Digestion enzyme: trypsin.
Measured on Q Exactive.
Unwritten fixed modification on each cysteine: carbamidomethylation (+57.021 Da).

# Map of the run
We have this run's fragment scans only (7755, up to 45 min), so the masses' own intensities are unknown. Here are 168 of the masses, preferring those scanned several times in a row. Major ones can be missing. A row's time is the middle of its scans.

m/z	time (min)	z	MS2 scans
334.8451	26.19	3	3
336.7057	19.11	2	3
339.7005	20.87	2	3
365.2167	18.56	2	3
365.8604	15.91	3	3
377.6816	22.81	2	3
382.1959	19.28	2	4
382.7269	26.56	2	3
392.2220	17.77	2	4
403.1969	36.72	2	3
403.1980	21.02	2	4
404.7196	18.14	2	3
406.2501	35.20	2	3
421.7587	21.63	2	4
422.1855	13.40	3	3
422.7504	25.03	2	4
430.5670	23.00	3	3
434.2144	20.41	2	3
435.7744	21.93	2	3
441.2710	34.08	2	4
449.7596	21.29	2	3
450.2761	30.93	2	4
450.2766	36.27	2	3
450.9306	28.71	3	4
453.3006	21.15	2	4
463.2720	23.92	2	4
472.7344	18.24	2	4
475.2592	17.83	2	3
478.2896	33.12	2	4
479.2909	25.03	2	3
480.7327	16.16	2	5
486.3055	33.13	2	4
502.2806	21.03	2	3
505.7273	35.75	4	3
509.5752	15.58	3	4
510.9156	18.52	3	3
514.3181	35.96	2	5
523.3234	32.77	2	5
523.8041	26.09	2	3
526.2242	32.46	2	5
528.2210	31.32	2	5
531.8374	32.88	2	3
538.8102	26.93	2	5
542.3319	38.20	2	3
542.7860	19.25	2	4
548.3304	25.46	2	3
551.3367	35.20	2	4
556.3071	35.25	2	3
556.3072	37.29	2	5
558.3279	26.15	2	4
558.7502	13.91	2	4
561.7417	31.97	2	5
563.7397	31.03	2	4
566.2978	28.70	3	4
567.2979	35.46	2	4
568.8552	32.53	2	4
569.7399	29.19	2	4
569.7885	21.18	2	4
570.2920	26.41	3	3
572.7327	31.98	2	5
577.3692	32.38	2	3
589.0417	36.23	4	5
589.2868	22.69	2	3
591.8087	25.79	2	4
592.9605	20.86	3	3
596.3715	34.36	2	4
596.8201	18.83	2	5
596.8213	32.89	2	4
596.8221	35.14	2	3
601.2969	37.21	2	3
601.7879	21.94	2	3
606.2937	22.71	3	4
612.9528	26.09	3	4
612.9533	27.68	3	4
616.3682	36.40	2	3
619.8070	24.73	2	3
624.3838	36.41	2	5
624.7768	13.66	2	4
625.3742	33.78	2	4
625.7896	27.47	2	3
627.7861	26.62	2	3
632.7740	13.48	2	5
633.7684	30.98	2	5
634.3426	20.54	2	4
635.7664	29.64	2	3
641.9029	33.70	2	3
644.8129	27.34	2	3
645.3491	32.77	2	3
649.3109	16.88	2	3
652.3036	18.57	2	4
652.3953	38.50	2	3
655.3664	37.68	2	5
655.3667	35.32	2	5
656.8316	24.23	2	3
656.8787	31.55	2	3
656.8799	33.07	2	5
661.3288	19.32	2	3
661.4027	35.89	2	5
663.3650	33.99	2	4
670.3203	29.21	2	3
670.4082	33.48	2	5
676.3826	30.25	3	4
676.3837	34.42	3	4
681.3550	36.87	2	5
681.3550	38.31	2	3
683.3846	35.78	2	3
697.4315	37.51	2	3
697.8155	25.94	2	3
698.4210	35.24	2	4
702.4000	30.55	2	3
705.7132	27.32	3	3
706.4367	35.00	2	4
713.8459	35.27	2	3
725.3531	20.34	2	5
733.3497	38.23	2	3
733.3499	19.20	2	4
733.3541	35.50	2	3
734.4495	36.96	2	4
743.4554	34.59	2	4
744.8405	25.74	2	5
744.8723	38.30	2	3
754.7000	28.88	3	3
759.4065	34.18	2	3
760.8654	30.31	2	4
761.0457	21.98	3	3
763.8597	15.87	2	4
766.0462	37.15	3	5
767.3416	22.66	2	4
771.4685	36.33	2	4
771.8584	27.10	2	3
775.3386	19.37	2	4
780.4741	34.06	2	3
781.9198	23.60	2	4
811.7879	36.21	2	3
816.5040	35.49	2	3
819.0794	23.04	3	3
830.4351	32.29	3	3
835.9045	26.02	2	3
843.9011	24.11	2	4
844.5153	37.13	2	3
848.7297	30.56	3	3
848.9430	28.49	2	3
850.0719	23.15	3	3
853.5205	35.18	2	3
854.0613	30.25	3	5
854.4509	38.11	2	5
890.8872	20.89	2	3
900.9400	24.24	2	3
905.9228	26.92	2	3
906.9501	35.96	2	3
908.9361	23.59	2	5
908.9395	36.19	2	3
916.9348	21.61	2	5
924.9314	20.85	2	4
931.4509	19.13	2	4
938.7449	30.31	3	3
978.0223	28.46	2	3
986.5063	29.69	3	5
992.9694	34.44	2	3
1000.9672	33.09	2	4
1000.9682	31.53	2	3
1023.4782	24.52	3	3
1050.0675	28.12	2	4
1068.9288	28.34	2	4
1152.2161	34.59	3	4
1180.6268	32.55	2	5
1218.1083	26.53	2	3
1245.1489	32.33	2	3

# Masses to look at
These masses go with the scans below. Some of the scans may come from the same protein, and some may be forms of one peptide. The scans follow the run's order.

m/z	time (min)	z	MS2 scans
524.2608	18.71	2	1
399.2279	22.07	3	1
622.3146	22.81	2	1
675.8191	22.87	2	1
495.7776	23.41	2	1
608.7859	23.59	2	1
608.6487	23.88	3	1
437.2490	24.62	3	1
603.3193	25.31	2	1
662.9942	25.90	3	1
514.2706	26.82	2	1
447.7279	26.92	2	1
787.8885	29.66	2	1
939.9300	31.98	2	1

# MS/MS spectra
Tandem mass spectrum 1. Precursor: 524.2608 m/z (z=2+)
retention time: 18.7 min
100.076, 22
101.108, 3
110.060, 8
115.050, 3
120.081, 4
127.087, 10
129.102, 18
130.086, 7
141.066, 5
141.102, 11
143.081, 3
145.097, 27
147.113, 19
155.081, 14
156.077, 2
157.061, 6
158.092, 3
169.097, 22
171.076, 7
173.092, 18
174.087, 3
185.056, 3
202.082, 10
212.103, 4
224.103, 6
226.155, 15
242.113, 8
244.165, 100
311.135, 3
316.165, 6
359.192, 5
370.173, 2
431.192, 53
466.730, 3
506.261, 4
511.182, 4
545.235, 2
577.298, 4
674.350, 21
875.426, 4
Fragment matches: 147.11 = y1 +K, 244.17 = y2 +P, 359.19 = y3 +D, 506.26 = y4 +F, 577.30 = y5 +A, 674.35 = y6 +P, 875.43 = y8 +SN, 173.09 = b2 +AT, 129.10 = y1-H2O, 130.09 = y1-NH3, 226.16 = y2-H2O, 155.08 = b2-H2O, 242.11 = b3-H2O, 145.10 = a2, 141.10 = int PA-CO, 169.10 = int PA, 174.09 = int SN-CO, 202.08 = int SN, 212.10 = int NP, 316.17 = int PAF, 370.17 = int SNPA, 431.19 = int PAFD, 101.11 = immonium K, 120.08 = immonium F
Best hit: ATSNPAFDPK, probability 99%

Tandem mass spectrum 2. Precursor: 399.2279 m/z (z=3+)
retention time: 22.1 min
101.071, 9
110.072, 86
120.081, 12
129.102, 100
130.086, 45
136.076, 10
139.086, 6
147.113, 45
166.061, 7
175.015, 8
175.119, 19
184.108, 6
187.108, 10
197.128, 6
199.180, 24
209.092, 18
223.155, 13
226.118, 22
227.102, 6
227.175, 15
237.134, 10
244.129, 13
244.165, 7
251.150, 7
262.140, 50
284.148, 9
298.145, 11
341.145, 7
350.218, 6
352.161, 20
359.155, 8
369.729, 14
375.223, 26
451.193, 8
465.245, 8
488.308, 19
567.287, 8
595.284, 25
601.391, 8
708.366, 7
Fragment matches: 147.11 = y1 +K, 262.14 = y2 +D, 375.22 = y3 +L, 488.31 = y4 +I, 601.39 = y5 +I, 369.73 = y6++ +H, 244.13 = b2 +DK, 359.16 = b3 +D, 595.28 = b5 +VH, 298.15 = b5++, 708.37 = b6 +I, 129.10 = y1-H2O, 130.09 = y1-NH3, 226.12 = b2-H2O, 227.10 = b2-NH3, 341.15 = b3-H2O, 567.29 = a5, 199.18 = int II-CO, 223.16 = int HI-CO, 227.18 = int II, 237.13 = int VH, 251.15 = int HI, 350.22 = int VHI, 352.16 = int DVH, 465.25 = int DVHI, 110.07 = immonium H
Best hit: DKDVHIILDK, probability 99%

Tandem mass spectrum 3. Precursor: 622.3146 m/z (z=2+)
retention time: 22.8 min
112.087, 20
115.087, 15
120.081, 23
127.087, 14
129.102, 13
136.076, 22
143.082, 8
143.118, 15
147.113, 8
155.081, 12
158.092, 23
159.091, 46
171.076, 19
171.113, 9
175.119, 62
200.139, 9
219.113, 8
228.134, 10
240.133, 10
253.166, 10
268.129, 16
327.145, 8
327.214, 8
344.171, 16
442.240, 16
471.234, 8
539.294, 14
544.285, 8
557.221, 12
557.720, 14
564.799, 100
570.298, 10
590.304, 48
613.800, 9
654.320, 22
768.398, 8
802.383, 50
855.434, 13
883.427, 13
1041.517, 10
Fragment matches: 175.12 = y1 +R, 590.30 = y5, 802.38 = y7 +PD, 564.80 = y10++ +GLR, 442.24 = b4, 539.29 = b5 +P, 654.32 = b6 +D, 883.43 = b9 +GTA, 158.09 = y1-NH3, 344.17 = y2-NH3, 471.23 = y8-NH3++, 268.13 = b3-H2O, 855.43 = a9, 613.80 = precursor-NH3++, 143.12 = int GL-CO, 171.11 = int GL, 327.21 = int GLR, 112.09 = immonium R-NH3, 159.09 = immonium W
Best hit: DGLRPDGTAWR, probability 99%

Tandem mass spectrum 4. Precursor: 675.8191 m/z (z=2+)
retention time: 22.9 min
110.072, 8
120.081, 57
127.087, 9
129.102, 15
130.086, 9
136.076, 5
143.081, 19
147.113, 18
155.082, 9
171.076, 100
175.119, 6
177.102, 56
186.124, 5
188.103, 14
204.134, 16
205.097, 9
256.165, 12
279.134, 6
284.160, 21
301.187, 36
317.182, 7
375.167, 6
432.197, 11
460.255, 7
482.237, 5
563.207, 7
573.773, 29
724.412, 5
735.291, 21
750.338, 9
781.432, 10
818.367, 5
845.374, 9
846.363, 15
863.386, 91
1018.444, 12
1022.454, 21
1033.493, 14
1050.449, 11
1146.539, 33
Fragment matches: 175.12 = y1 +R, 863.39 = y7, 432.20 = y7++, 375.17 = b3 +KMD, 750.34 = b6 +IMM, 845.37 = y7-H2O, 846.36 = y7-NH3
Best hit: KMDIMMAEPER, probability 85%

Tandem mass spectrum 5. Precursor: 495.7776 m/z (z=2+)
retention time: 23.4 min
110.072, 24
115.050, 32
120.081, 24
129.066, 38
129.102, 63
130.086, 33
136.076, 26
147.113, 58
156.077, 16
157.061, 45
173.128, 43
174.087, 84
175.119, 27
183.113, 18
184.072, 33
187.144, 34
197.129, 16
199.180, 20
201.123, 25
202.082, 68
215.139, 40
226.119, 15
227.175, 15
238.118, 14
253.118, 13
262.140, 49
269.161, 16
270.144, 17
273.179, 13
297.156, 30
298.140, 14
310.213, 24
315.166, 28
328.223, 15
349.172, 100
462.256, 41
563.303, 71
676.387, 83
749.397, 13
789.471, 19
Fragment matches: 147.11 = y1 +K, 262.14 = y2 +D, 349.17 = y3 +S, 462.26 = y4 +L, 563.30 = y5 +T, 676.39 = y6 +L, 789.47 = y7 +I, 202.08 = b2 +NS, 315.17 = b3 +I, 129.10 = y1-H2O, 130.09 = y1-NH3, 184.07 = b2-H2O, 297.16 = b3-H2O, 298.14 = b3-NH3, 174.09 = a2, 173.13 = int SI-CO, 183.11 = int SI-H2O, 187.14 = int LT-CO, 197.13 = int LT-H2O, 199.18 = int IL-CO, 201.12 = int SI, 215.14 = int LT, 227.18 = int IL, 310.21 = int ILT-H2O, 328.22 = int ILT
Best hit: NSILTLSDK, probability 99%

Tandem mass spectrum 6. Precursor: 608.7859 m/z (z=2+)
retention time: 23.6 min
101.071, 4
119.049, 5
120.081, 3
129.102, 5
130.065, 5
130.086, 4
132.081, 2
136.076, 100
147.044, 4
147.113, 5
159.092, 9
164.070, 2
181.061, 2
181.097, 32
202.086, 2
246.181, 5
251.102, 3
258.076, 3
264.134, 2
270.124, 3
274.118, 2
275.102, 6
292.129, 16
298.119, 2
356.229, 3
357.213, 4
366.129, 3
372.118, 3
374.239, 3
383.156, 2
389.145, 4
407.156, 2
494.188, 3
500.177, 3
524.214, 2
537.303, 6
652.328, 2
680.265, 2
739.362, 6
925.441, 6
Fragment matches: 147.11 = y1 +K, 246.18 = y2 +V, 374.24 = y3 +Q, 537.30 = y4 +Y, 652.33 = y5 +D, 739.36 = y6 +S, 925.44 = y7 +W, 292.13 = b2 +YQ, 680.27 = b5 +WSD, 129.10 = y1-H2O, 130.09 = y1-NH3, 356.23 = y3-H2O, 357.21 = y3-NH3, 274.12 = b2-H2O, 275.10 = b2-NH3, 264.13 = a2, 366.13 = int SDY, 389.15 = int WSD, 407.16 = int DYQ, 494.19 = int SDYQ, 101.07 = immonium Q, 136.08 = immonium Y, 159.09 = immonium W
Best hit: YQWSDYQVK, probability 99%

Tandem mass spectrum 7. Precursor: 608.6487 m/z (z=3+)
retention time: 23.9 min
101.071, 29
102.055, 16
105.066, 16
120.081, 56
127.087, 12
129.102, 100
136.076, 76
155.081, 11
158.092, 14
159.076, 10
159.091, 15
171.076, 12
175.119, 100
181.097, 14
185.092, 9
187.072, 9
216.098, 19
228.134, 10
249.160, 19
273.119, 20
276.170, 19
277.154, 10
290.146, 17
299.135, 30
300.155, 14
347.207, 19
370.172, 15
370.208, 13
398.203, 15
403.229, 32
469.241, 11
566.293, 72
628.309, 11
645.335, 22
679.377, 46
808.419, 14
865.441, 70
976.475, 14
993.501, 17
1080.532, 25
Fragment matches: 175.12 = y1 +R, 290.15 = y2 +D, 403.23 = y3 +I, 566.29 = y4 +Y, 679.38 = y5 +I, 808.42 = y6 +E, 865.44 = y7 +G, 993.50 = y8 +Q, 1080.53 = y9 +S, 276.17 = b2 +FK, 347.21 = b3 +A, 645.34 = b6 +PSN, 158.09 = y1-NH3, 273.12 = y2-NH3, 976.48 = y8-NH3, 628.31 = b6-NH3, 159.08 = int GE-CO, 185.09 = int PS, 187.07 = int GE, 216.10 = int SQ, 249.16 = int IY-CO, 277.15 = int IY, 299.14 = int PSN, 300.16 = int GEI, 370.17 = int APSN, 398.20 = int PSNV, 101.07 = immonium Q, 102.06 = immonium E, 120.08 = immonium F, 136.08 = immonium Y
Best hit: FKAPSNVSQGEIYIDR, probability 98%

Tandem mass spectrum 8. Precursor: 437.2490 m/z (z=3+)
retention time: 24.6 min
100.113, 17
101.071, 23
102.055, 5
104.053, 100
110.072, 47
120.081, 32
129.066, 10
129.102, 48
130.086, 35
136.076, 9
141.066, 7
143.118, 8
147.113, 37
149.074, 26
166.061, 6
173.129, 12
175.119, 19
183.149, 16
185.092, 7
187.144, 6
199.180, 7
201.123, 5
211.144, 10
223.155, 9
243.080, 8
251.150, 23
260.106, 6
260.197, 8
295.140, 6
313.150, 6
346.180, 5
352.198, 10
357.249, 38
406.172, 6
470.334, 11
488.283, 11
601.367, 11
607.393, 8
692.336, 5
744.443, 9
Fragment matches: 147.11 = y1 +K, 260.20 = y2 +L, 357.25 = y3 +P, 470.33 = y4 +L, 607.39 = y5 +H, 260.11 = b2 +MQ, 129.10 = y1-H2O, 130.09 = y1-NH3, 243.08 = b2-NH3, 129.07 = int GA, 183.15 = int LP-CO, 211.14 = int LP, 223.16 = int IH-CO, 251.15 = int IH, 352.20 = int TIH, 101.07 = immonium Q, 104.05 = immonium M, 110.07 = immonium H
Best hit: MQGATTIHLPLK, probability 99%

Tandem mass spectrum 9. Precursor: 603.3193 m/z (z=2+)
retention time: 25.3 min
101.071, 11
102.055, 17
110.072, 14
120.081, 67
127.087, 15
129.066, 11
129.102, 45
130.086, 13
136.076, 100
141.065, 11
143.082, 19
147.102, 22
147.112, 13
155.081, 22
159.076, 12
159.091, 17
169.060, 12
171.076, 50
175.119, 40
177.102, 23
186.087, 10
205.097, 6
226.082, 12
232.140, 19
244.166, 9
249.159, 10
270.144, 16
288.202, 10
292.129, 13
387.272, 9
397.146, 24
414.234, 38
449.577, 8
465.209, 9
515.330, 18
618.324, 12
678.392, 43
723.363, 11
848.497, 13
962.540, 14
Fragment matches: 175.12 = y1 +R, 288.20 = y2 +L, 387.27 = y3 +V, 515.33 = y4 +Q, 678.39 = y5 +Y, 848.50 = y7 +GL, 962.54 = y8 +N, 226.08 = b2-H2O, 397.15 = b4-H2O, 102.06 = a1, 101.07 = immonium Q, 136.08 = immonium Y
Best hit: ENNGLYQVLR, probability 99%

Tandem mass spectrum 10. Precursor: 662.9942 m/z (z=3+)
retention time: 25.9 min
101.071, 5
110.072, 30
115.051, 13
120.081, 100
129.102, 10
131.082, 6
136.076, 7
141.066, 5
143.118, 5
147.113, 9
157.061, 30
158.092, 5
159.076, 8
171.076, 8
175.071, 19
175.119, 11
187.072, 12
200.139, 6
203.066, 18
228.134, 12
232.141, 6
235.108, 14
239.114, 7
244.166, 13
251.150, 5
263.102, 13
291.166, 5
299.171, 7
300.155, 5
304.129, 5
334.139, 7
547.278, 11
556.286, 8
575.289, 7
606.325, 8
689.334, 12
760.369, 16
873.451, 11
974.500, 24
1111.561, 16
Fragment matches: 175.12 = y1 +R, 232.14 = y2 +G, 575.29 = y6, 689.33 = y7 +N, 760.37 = y8 +A, 873.45 = y9 +L, 974.50 = y10 +T, 1111.56 = y11 +H, 556.29 = y11++, 203.07 = b2 +SD, 158.09 = y1-NH3, 547.28 = y11-H2O++, 175.07 = a2, 115.05 = int GG, 131.08 = int GT-CO, 141.07 = int GT-H2O, 159.08 = int GT, 187.07 = int DA, 200.14 = int LN-CO, 228.13 = int LN, 235.11 = int DF-CO, 239.11 = int HT, 251.15 = int IH, 263.10 = int DF, 299.17 = int ALN, 300.16 = int DAL, 334.14 = int FDA, 101.07 = immonium Q, 110.07 = immonium H, 120.08 = immonium F
Best hit: SDFDALNIHTLANGGTQGR, probability 99%

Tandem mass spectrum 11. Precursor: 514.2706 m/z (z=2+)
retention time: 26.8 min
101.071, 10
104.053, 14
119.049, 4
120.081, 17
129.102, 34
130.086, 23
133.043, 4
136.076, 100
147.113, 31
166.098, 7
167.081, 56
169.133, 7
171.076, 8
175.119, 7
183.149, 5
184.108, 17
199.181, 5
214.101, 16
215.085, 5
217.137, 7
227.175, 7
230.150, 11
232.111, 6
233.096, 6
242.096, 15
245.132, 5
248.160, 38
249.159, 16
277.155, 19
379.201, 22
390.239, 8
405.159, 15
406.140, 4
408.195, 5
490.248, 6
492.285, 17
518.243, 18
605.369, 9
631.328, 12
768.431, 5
Fragment matches: 147.11 = y1 +K, 248.16 = y2 +T, 379.20 = y3 +M, 492.29 = y4 +L, 605.37 = y5 +L, 768.43 = y6 +Y, 129.10 = y1-H2O, 130.09 = y1-NH3, 230.15 = y2-H2O, 242.10 = b2-H2O, 405.16 = b3-H2O, 406.14 = b3-NH3, 518.24 = b4-H2O, 631.33 = b5-H2O, 101.07 = a1, 232.11 = a2, 199.18 = int LL-CO, 215.09 = int MT-H2O, 217.14 = int LM-CO, 227.18 = int LL, 233.10 = int MT, 245.13 = int LM, 249.16 = int YL-CO, 277.16 = int YL, 390.24 = int YLL, 408.20 = int MYL, 104.05 = immonium M, 136.08 = immonium Y
Best hit: QMYLLMTK, probability 99%

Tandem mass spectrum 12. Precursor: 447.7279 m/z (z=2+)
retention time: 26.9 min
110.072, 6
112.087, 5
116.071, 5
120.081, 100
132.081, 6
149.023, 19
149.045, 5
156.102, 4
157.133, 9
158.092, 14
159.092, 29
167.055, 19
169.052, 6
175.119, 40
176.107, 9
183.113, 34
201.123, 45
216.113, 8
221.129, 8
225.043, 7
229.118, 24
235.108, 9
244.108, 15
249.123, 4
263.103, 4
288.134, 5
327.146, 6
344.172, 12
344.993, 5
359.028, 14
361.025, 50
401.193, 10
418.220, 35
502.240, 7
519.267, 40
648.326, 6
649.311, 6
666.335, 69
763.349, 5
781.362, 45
Fragment matches: 175.12 = y1 +R, 418.22 = y3 +GW, 519.27 = y4 +T, 666.34 = y5 +F, 781.36 = y6 +D, 229.12 = b2 +LD, 158.09 = y1-NH3, 344.17 = y2-NH3, 401.19 = y3-NH3, 502.24 = y4-NH3, 648.33 = y5-H2O, 649.31 = y5-NH3, 763.35 = y6-H2O, 201.12 = a2, 216.11 = int GW-CO, 221.13 = int FT-CO, 235.11 = int DF-CO, 244.11 = int GW, 249.12 = int FT, 263.10 = int DF, 112.09 = immonium R-NH3, 120.08 = immonium F, 159.09 = immonium W
Best hit: LDFTGWR, probability 99%

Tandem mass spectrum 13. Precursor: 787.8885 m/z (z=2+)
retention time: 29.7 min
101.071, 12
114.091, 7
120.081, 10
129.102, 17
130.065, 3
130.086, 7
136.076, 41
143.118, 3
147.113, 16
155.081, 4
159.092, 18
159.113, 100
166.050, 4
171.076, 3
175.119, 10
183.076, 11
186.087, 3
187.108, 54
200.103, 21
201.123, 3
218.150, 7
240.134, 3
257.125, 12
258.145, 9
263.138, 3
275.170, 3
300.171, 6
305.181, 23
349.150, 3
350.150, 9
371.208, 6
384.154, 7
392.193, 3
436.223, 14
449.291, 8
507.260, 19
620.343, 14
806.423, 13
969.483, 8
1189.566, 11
Fragment matches: 147.11 = y1 +K, 218.15 = y2 +A, 305.18 = y3 +S, 436.22 = y4 +M, 507.26 = y5 +A, 620.34 = y6 +L, 806.42 = y7 +W, 969.48 = y8 +Y, 1189.57 = y10 +GY, 187.11 = b2 +SV, 258.15 = b3 +A, 129.10 = y1-H2O, 130.09 = y1-NH3, 201.12 = y2-NH3, 240.13 = b3-H2O, 159.11 = a2, 186.09 = int QG, 200.10 = int AQ, 257.13 = int AQG, 300.17 = int WL, 349.15 = int QGY, 350.15 = int YW, 371.21 = int WLA, 384.15 = int GYY, 101.07 = immonium Q, 136.08 = immonium Y, 159.09 = immonium W
Best hit: SVAQGYYWLAMSAK, probability 99%

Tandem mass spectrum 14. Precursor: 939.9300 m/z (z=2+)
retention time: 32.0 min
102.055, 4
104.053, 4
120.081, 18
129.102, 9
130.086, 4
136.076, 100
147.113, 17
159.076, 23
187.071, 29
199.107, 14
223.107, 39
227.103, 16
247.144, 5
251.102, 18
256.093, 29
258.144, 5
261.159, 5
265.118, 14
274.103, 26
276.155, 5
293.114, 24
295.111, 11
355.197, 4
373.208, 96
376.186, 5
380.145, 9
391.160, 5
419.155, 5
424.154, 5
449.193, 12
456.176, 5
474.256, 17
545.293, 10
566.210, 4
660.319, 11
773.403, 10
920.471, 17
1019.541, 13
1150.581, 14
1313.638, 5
Fragment matches: 147.11 = y1 +K, 276.16 = y2 +E, 373.21 = y3 +P, 474.26 = y4 +T, 545.29 = y5 +A, 660.32 = y6 +D, 773.40 = y7 +L, 920.47 = y8 +F, 1019.54 = y9 +V, 1150.58 = y10 +M, 1313.64 = y11 +Y, 187.07 = b2 +DA, 274.10 = b3 +S, 566.21 = b5 +YE, 129.10 = y1-H2O, 130.09 = y1-NH3, 258.14 = y2-H2O, 355.20 = y3-H2O, 256.09 = b3-H2O, 419.16 = b4-H2O, 159.08 = a2, 199.11 = int TP, 223.11 = int SY-CO, 227.10 = int PE, 247.14 = int VF, 251.10 = int SY, 261.16 = int FL, 265.12 = int YE-CO, 293.11 = int YE, 295.11 = int YM, 376.19 = int FLD, 380.15 = int SYE, 424.15 = int EYM, 456.18 = int YEY, 102.06 = immonium E, 104.05 = immonium M, 120.08 = immonium F, 136.08 = immonium Y
Best hit: DASYEYMVFLDATPEK, probability 99%

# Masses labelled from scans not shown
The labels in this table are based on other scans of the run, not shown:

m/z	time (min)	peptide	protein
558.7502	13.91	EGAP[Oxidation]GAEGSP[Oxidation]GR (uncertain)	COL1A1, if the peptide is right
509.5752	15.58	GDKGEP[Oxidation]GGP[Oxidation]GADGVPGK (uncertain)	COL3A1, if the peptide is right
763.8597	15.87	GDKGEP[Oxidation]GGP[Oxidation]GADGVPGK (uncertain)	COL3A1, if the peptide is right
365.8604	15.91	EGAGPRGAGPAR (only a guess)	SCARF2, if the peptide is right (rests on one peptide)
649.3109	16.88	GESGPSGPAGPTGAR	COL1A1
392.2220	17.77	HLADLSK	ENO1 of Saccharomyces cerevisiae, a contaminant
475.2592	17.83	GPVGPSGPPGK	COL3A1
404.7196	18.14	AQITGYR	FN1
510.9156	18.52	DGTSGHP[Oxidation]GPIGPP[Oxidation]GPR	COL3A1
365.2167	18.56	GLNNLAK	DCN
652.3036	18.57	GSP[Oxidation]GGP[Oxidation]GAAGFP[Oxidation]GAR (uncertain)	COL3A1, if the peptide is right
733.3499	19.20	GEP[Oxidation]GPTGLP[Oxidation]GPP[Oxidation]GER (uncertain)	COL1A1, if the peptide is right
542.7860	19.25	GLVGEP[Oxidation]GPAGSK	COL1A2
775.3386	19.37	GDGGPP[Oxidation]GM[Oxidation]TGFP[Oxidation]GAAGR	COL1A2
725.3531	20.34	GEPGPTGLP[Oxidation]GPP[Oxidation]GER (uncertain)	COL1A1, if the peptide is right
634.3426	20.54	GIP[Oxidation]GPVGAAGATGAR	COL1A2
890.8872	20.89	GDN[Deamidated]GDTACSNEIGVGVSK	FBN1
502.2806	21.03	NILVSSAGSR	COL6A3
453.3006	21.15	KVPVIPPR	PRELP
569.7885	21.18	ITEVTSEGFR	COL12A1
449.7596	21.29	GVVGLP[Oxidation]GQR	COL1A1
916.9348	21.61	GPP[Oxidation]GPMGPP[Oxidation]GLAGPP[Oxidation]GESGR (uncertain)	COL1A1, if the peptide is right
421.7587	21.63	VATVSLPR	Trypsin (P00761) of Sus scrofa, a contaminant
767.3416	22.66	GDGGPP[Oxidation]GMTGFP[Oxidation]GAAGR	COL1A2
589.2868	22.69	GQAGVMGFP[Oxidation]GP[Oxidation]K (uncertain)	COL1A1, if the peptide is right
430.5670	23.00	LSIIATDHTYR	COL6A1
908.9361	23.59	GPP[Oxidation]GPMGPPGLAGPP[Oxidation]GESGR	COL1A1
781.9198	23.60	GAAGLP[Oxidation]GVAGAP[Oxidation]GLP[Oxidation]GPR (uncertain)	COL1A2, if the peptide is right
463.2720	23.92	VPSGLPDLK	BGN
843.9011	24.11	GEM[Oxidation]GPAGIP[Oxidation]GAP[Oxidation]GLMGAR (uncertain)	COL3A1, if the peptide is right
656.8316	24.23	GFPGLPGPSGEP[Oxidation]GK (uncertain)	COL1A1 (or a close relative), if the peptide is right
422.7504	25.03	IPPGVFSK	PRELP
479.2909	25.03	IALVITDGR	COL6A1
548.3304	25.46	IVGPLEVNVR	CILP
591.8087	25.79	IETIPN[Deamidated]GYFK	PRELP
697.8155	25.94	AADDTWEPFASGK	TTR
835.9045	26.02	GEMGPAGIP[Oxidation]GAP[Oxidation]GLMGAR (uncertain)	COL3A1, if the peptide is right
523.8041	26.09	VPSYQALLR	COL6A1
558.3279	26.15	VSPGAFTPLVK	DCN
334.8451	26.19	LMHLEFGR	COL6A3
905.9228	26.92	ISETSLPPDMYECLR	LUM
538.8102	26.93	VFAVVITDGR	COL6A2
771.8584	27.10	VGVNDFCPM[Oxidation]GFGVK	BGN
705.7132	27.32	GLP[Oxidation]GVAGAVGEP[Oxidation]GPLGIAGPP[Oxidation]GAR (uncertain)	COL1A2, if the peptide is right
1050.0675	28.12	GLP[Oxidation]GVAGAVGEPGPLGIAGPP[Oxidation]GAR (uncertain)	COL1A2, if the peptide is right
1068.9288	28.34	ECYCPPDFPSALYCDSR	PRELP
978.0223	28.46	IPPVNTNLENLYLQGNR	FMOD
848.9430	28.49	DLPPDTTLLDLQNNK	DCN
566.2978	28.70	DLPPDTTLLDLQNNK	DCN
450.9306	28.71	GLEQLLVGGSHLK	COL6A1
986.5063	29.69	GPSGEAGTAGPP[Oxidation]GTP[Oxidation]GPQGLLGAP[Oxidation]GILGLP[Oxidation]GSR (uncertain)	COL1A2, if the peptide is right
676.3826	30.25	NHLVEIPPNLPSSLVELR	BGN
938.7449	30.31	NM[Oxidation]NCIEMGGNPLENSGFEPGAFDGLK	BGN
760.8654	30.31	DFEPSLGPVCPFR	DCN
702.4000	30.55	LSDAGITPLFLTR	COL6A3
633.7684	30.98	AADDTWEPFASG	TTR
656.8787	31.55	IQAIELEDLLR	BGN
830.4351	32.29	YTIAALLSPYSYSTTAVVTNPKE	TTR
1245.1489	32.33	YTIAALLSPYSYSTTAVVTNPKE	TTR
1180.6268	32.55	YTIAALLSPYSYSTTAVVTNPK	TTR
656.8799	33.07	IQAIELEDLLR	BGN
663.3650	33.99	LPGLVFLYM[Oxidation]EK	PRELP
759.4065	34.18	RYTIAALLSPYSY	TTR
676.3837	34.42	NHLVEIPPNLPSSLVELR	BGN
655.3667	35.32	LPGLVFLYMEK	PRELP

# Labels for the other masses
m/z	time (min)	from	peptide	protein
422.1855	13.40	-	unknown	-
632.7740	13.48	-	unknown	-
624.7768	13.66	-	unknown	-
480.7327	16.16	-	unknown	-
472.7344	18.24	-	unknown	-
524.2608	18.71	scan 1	ATSNPAFDPK	-
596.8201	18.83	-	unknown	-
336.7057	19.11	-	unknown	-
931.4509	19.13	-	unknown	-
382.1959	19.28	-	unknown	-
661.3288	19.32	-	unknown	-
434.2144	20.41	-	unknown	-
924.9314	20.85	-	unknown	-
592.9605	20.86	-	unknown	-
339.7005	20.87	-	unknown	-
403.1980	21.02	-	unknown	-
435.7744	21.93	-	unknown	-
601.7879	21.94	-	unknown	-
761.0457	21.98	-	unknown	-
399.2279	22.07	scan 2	DKDVHIILDK	-
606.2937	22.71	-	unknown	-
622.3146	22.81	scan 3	DGLRPDGTAWR	-
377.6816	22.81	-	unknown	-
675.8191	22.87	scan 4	KMDIMMAEPER	-
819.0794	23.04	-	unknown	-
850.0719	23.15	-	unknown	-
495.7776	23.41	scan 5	NSILTLSDK	-
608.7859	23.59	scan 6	YQWSDYQVK	-
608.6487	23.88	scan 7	FKAPSNVSQGEIYIDR	-
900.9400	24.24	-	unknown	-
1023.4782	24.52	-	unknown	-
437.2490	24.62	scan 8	MQGATTIHLPLK	-
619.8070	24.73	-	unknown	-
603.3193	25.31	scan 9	ENNGLYQVLR	-
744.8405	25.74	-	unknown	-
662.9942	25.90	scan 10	SDFDALNIHTLANGGTQGR	-
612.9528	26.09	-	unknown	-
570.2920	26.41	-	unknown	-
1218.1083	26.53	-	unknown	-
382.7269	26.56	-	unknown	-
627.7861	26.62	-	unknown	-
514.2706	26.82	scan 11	QMYLLMTK	-
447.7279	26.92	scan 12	LDFTGWR	-
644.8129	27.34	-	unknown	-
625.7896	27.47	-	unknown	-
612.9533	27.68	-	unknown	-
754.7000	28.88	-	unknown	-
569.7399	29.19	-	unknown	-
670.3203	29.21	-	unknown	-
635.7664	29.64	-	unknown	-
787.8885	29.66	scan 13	SVAQGYYWLAMSAK	-
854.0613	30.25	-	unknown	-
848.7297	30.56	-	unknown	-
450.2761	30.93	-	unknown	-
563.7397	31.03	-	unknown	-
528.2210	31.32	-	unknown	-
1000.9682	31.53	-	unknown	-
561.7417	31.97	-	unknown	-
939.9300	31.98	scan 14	DASYEYMVFLDATPEK	-
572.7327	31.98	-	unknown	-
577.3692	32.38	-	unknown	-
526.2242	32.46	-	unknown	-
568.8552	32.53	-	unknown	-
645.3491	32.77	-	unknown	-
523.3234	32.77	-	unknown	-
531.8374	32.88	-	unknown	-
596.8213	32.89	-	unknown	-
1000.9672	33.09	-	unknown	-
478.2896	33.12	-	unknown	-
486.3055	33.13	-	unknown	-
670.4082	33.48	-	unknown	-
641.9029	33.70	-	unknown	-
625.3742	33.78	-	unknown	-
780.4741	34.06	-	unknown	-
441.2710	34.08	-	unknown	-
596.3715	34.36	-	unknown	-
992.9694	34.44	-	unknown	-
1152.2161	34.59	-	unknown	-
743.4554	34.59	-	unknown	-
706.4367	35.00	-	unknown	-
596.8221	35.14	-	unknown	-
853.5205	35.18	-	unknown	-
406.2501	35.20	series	probably an ethoxylated polymer, one of a series 44.026 Da apart in neutral mass	-
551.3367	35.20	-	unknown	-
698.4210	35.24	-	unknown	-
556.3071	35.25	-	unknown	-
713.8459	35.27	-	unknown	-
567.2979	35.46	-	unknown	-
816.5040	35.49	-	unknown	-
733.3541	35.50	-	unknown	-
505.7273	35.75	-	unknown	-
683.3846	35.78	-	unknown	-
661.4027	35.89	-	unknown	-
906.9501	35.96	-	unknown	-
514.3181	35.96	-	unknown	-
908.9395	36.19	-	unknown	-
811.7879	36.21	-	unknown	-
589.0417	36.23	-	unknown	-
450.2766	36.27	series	probably an ethoxylated polymer, one of a series 44.026 Da apart in neutral mass	-
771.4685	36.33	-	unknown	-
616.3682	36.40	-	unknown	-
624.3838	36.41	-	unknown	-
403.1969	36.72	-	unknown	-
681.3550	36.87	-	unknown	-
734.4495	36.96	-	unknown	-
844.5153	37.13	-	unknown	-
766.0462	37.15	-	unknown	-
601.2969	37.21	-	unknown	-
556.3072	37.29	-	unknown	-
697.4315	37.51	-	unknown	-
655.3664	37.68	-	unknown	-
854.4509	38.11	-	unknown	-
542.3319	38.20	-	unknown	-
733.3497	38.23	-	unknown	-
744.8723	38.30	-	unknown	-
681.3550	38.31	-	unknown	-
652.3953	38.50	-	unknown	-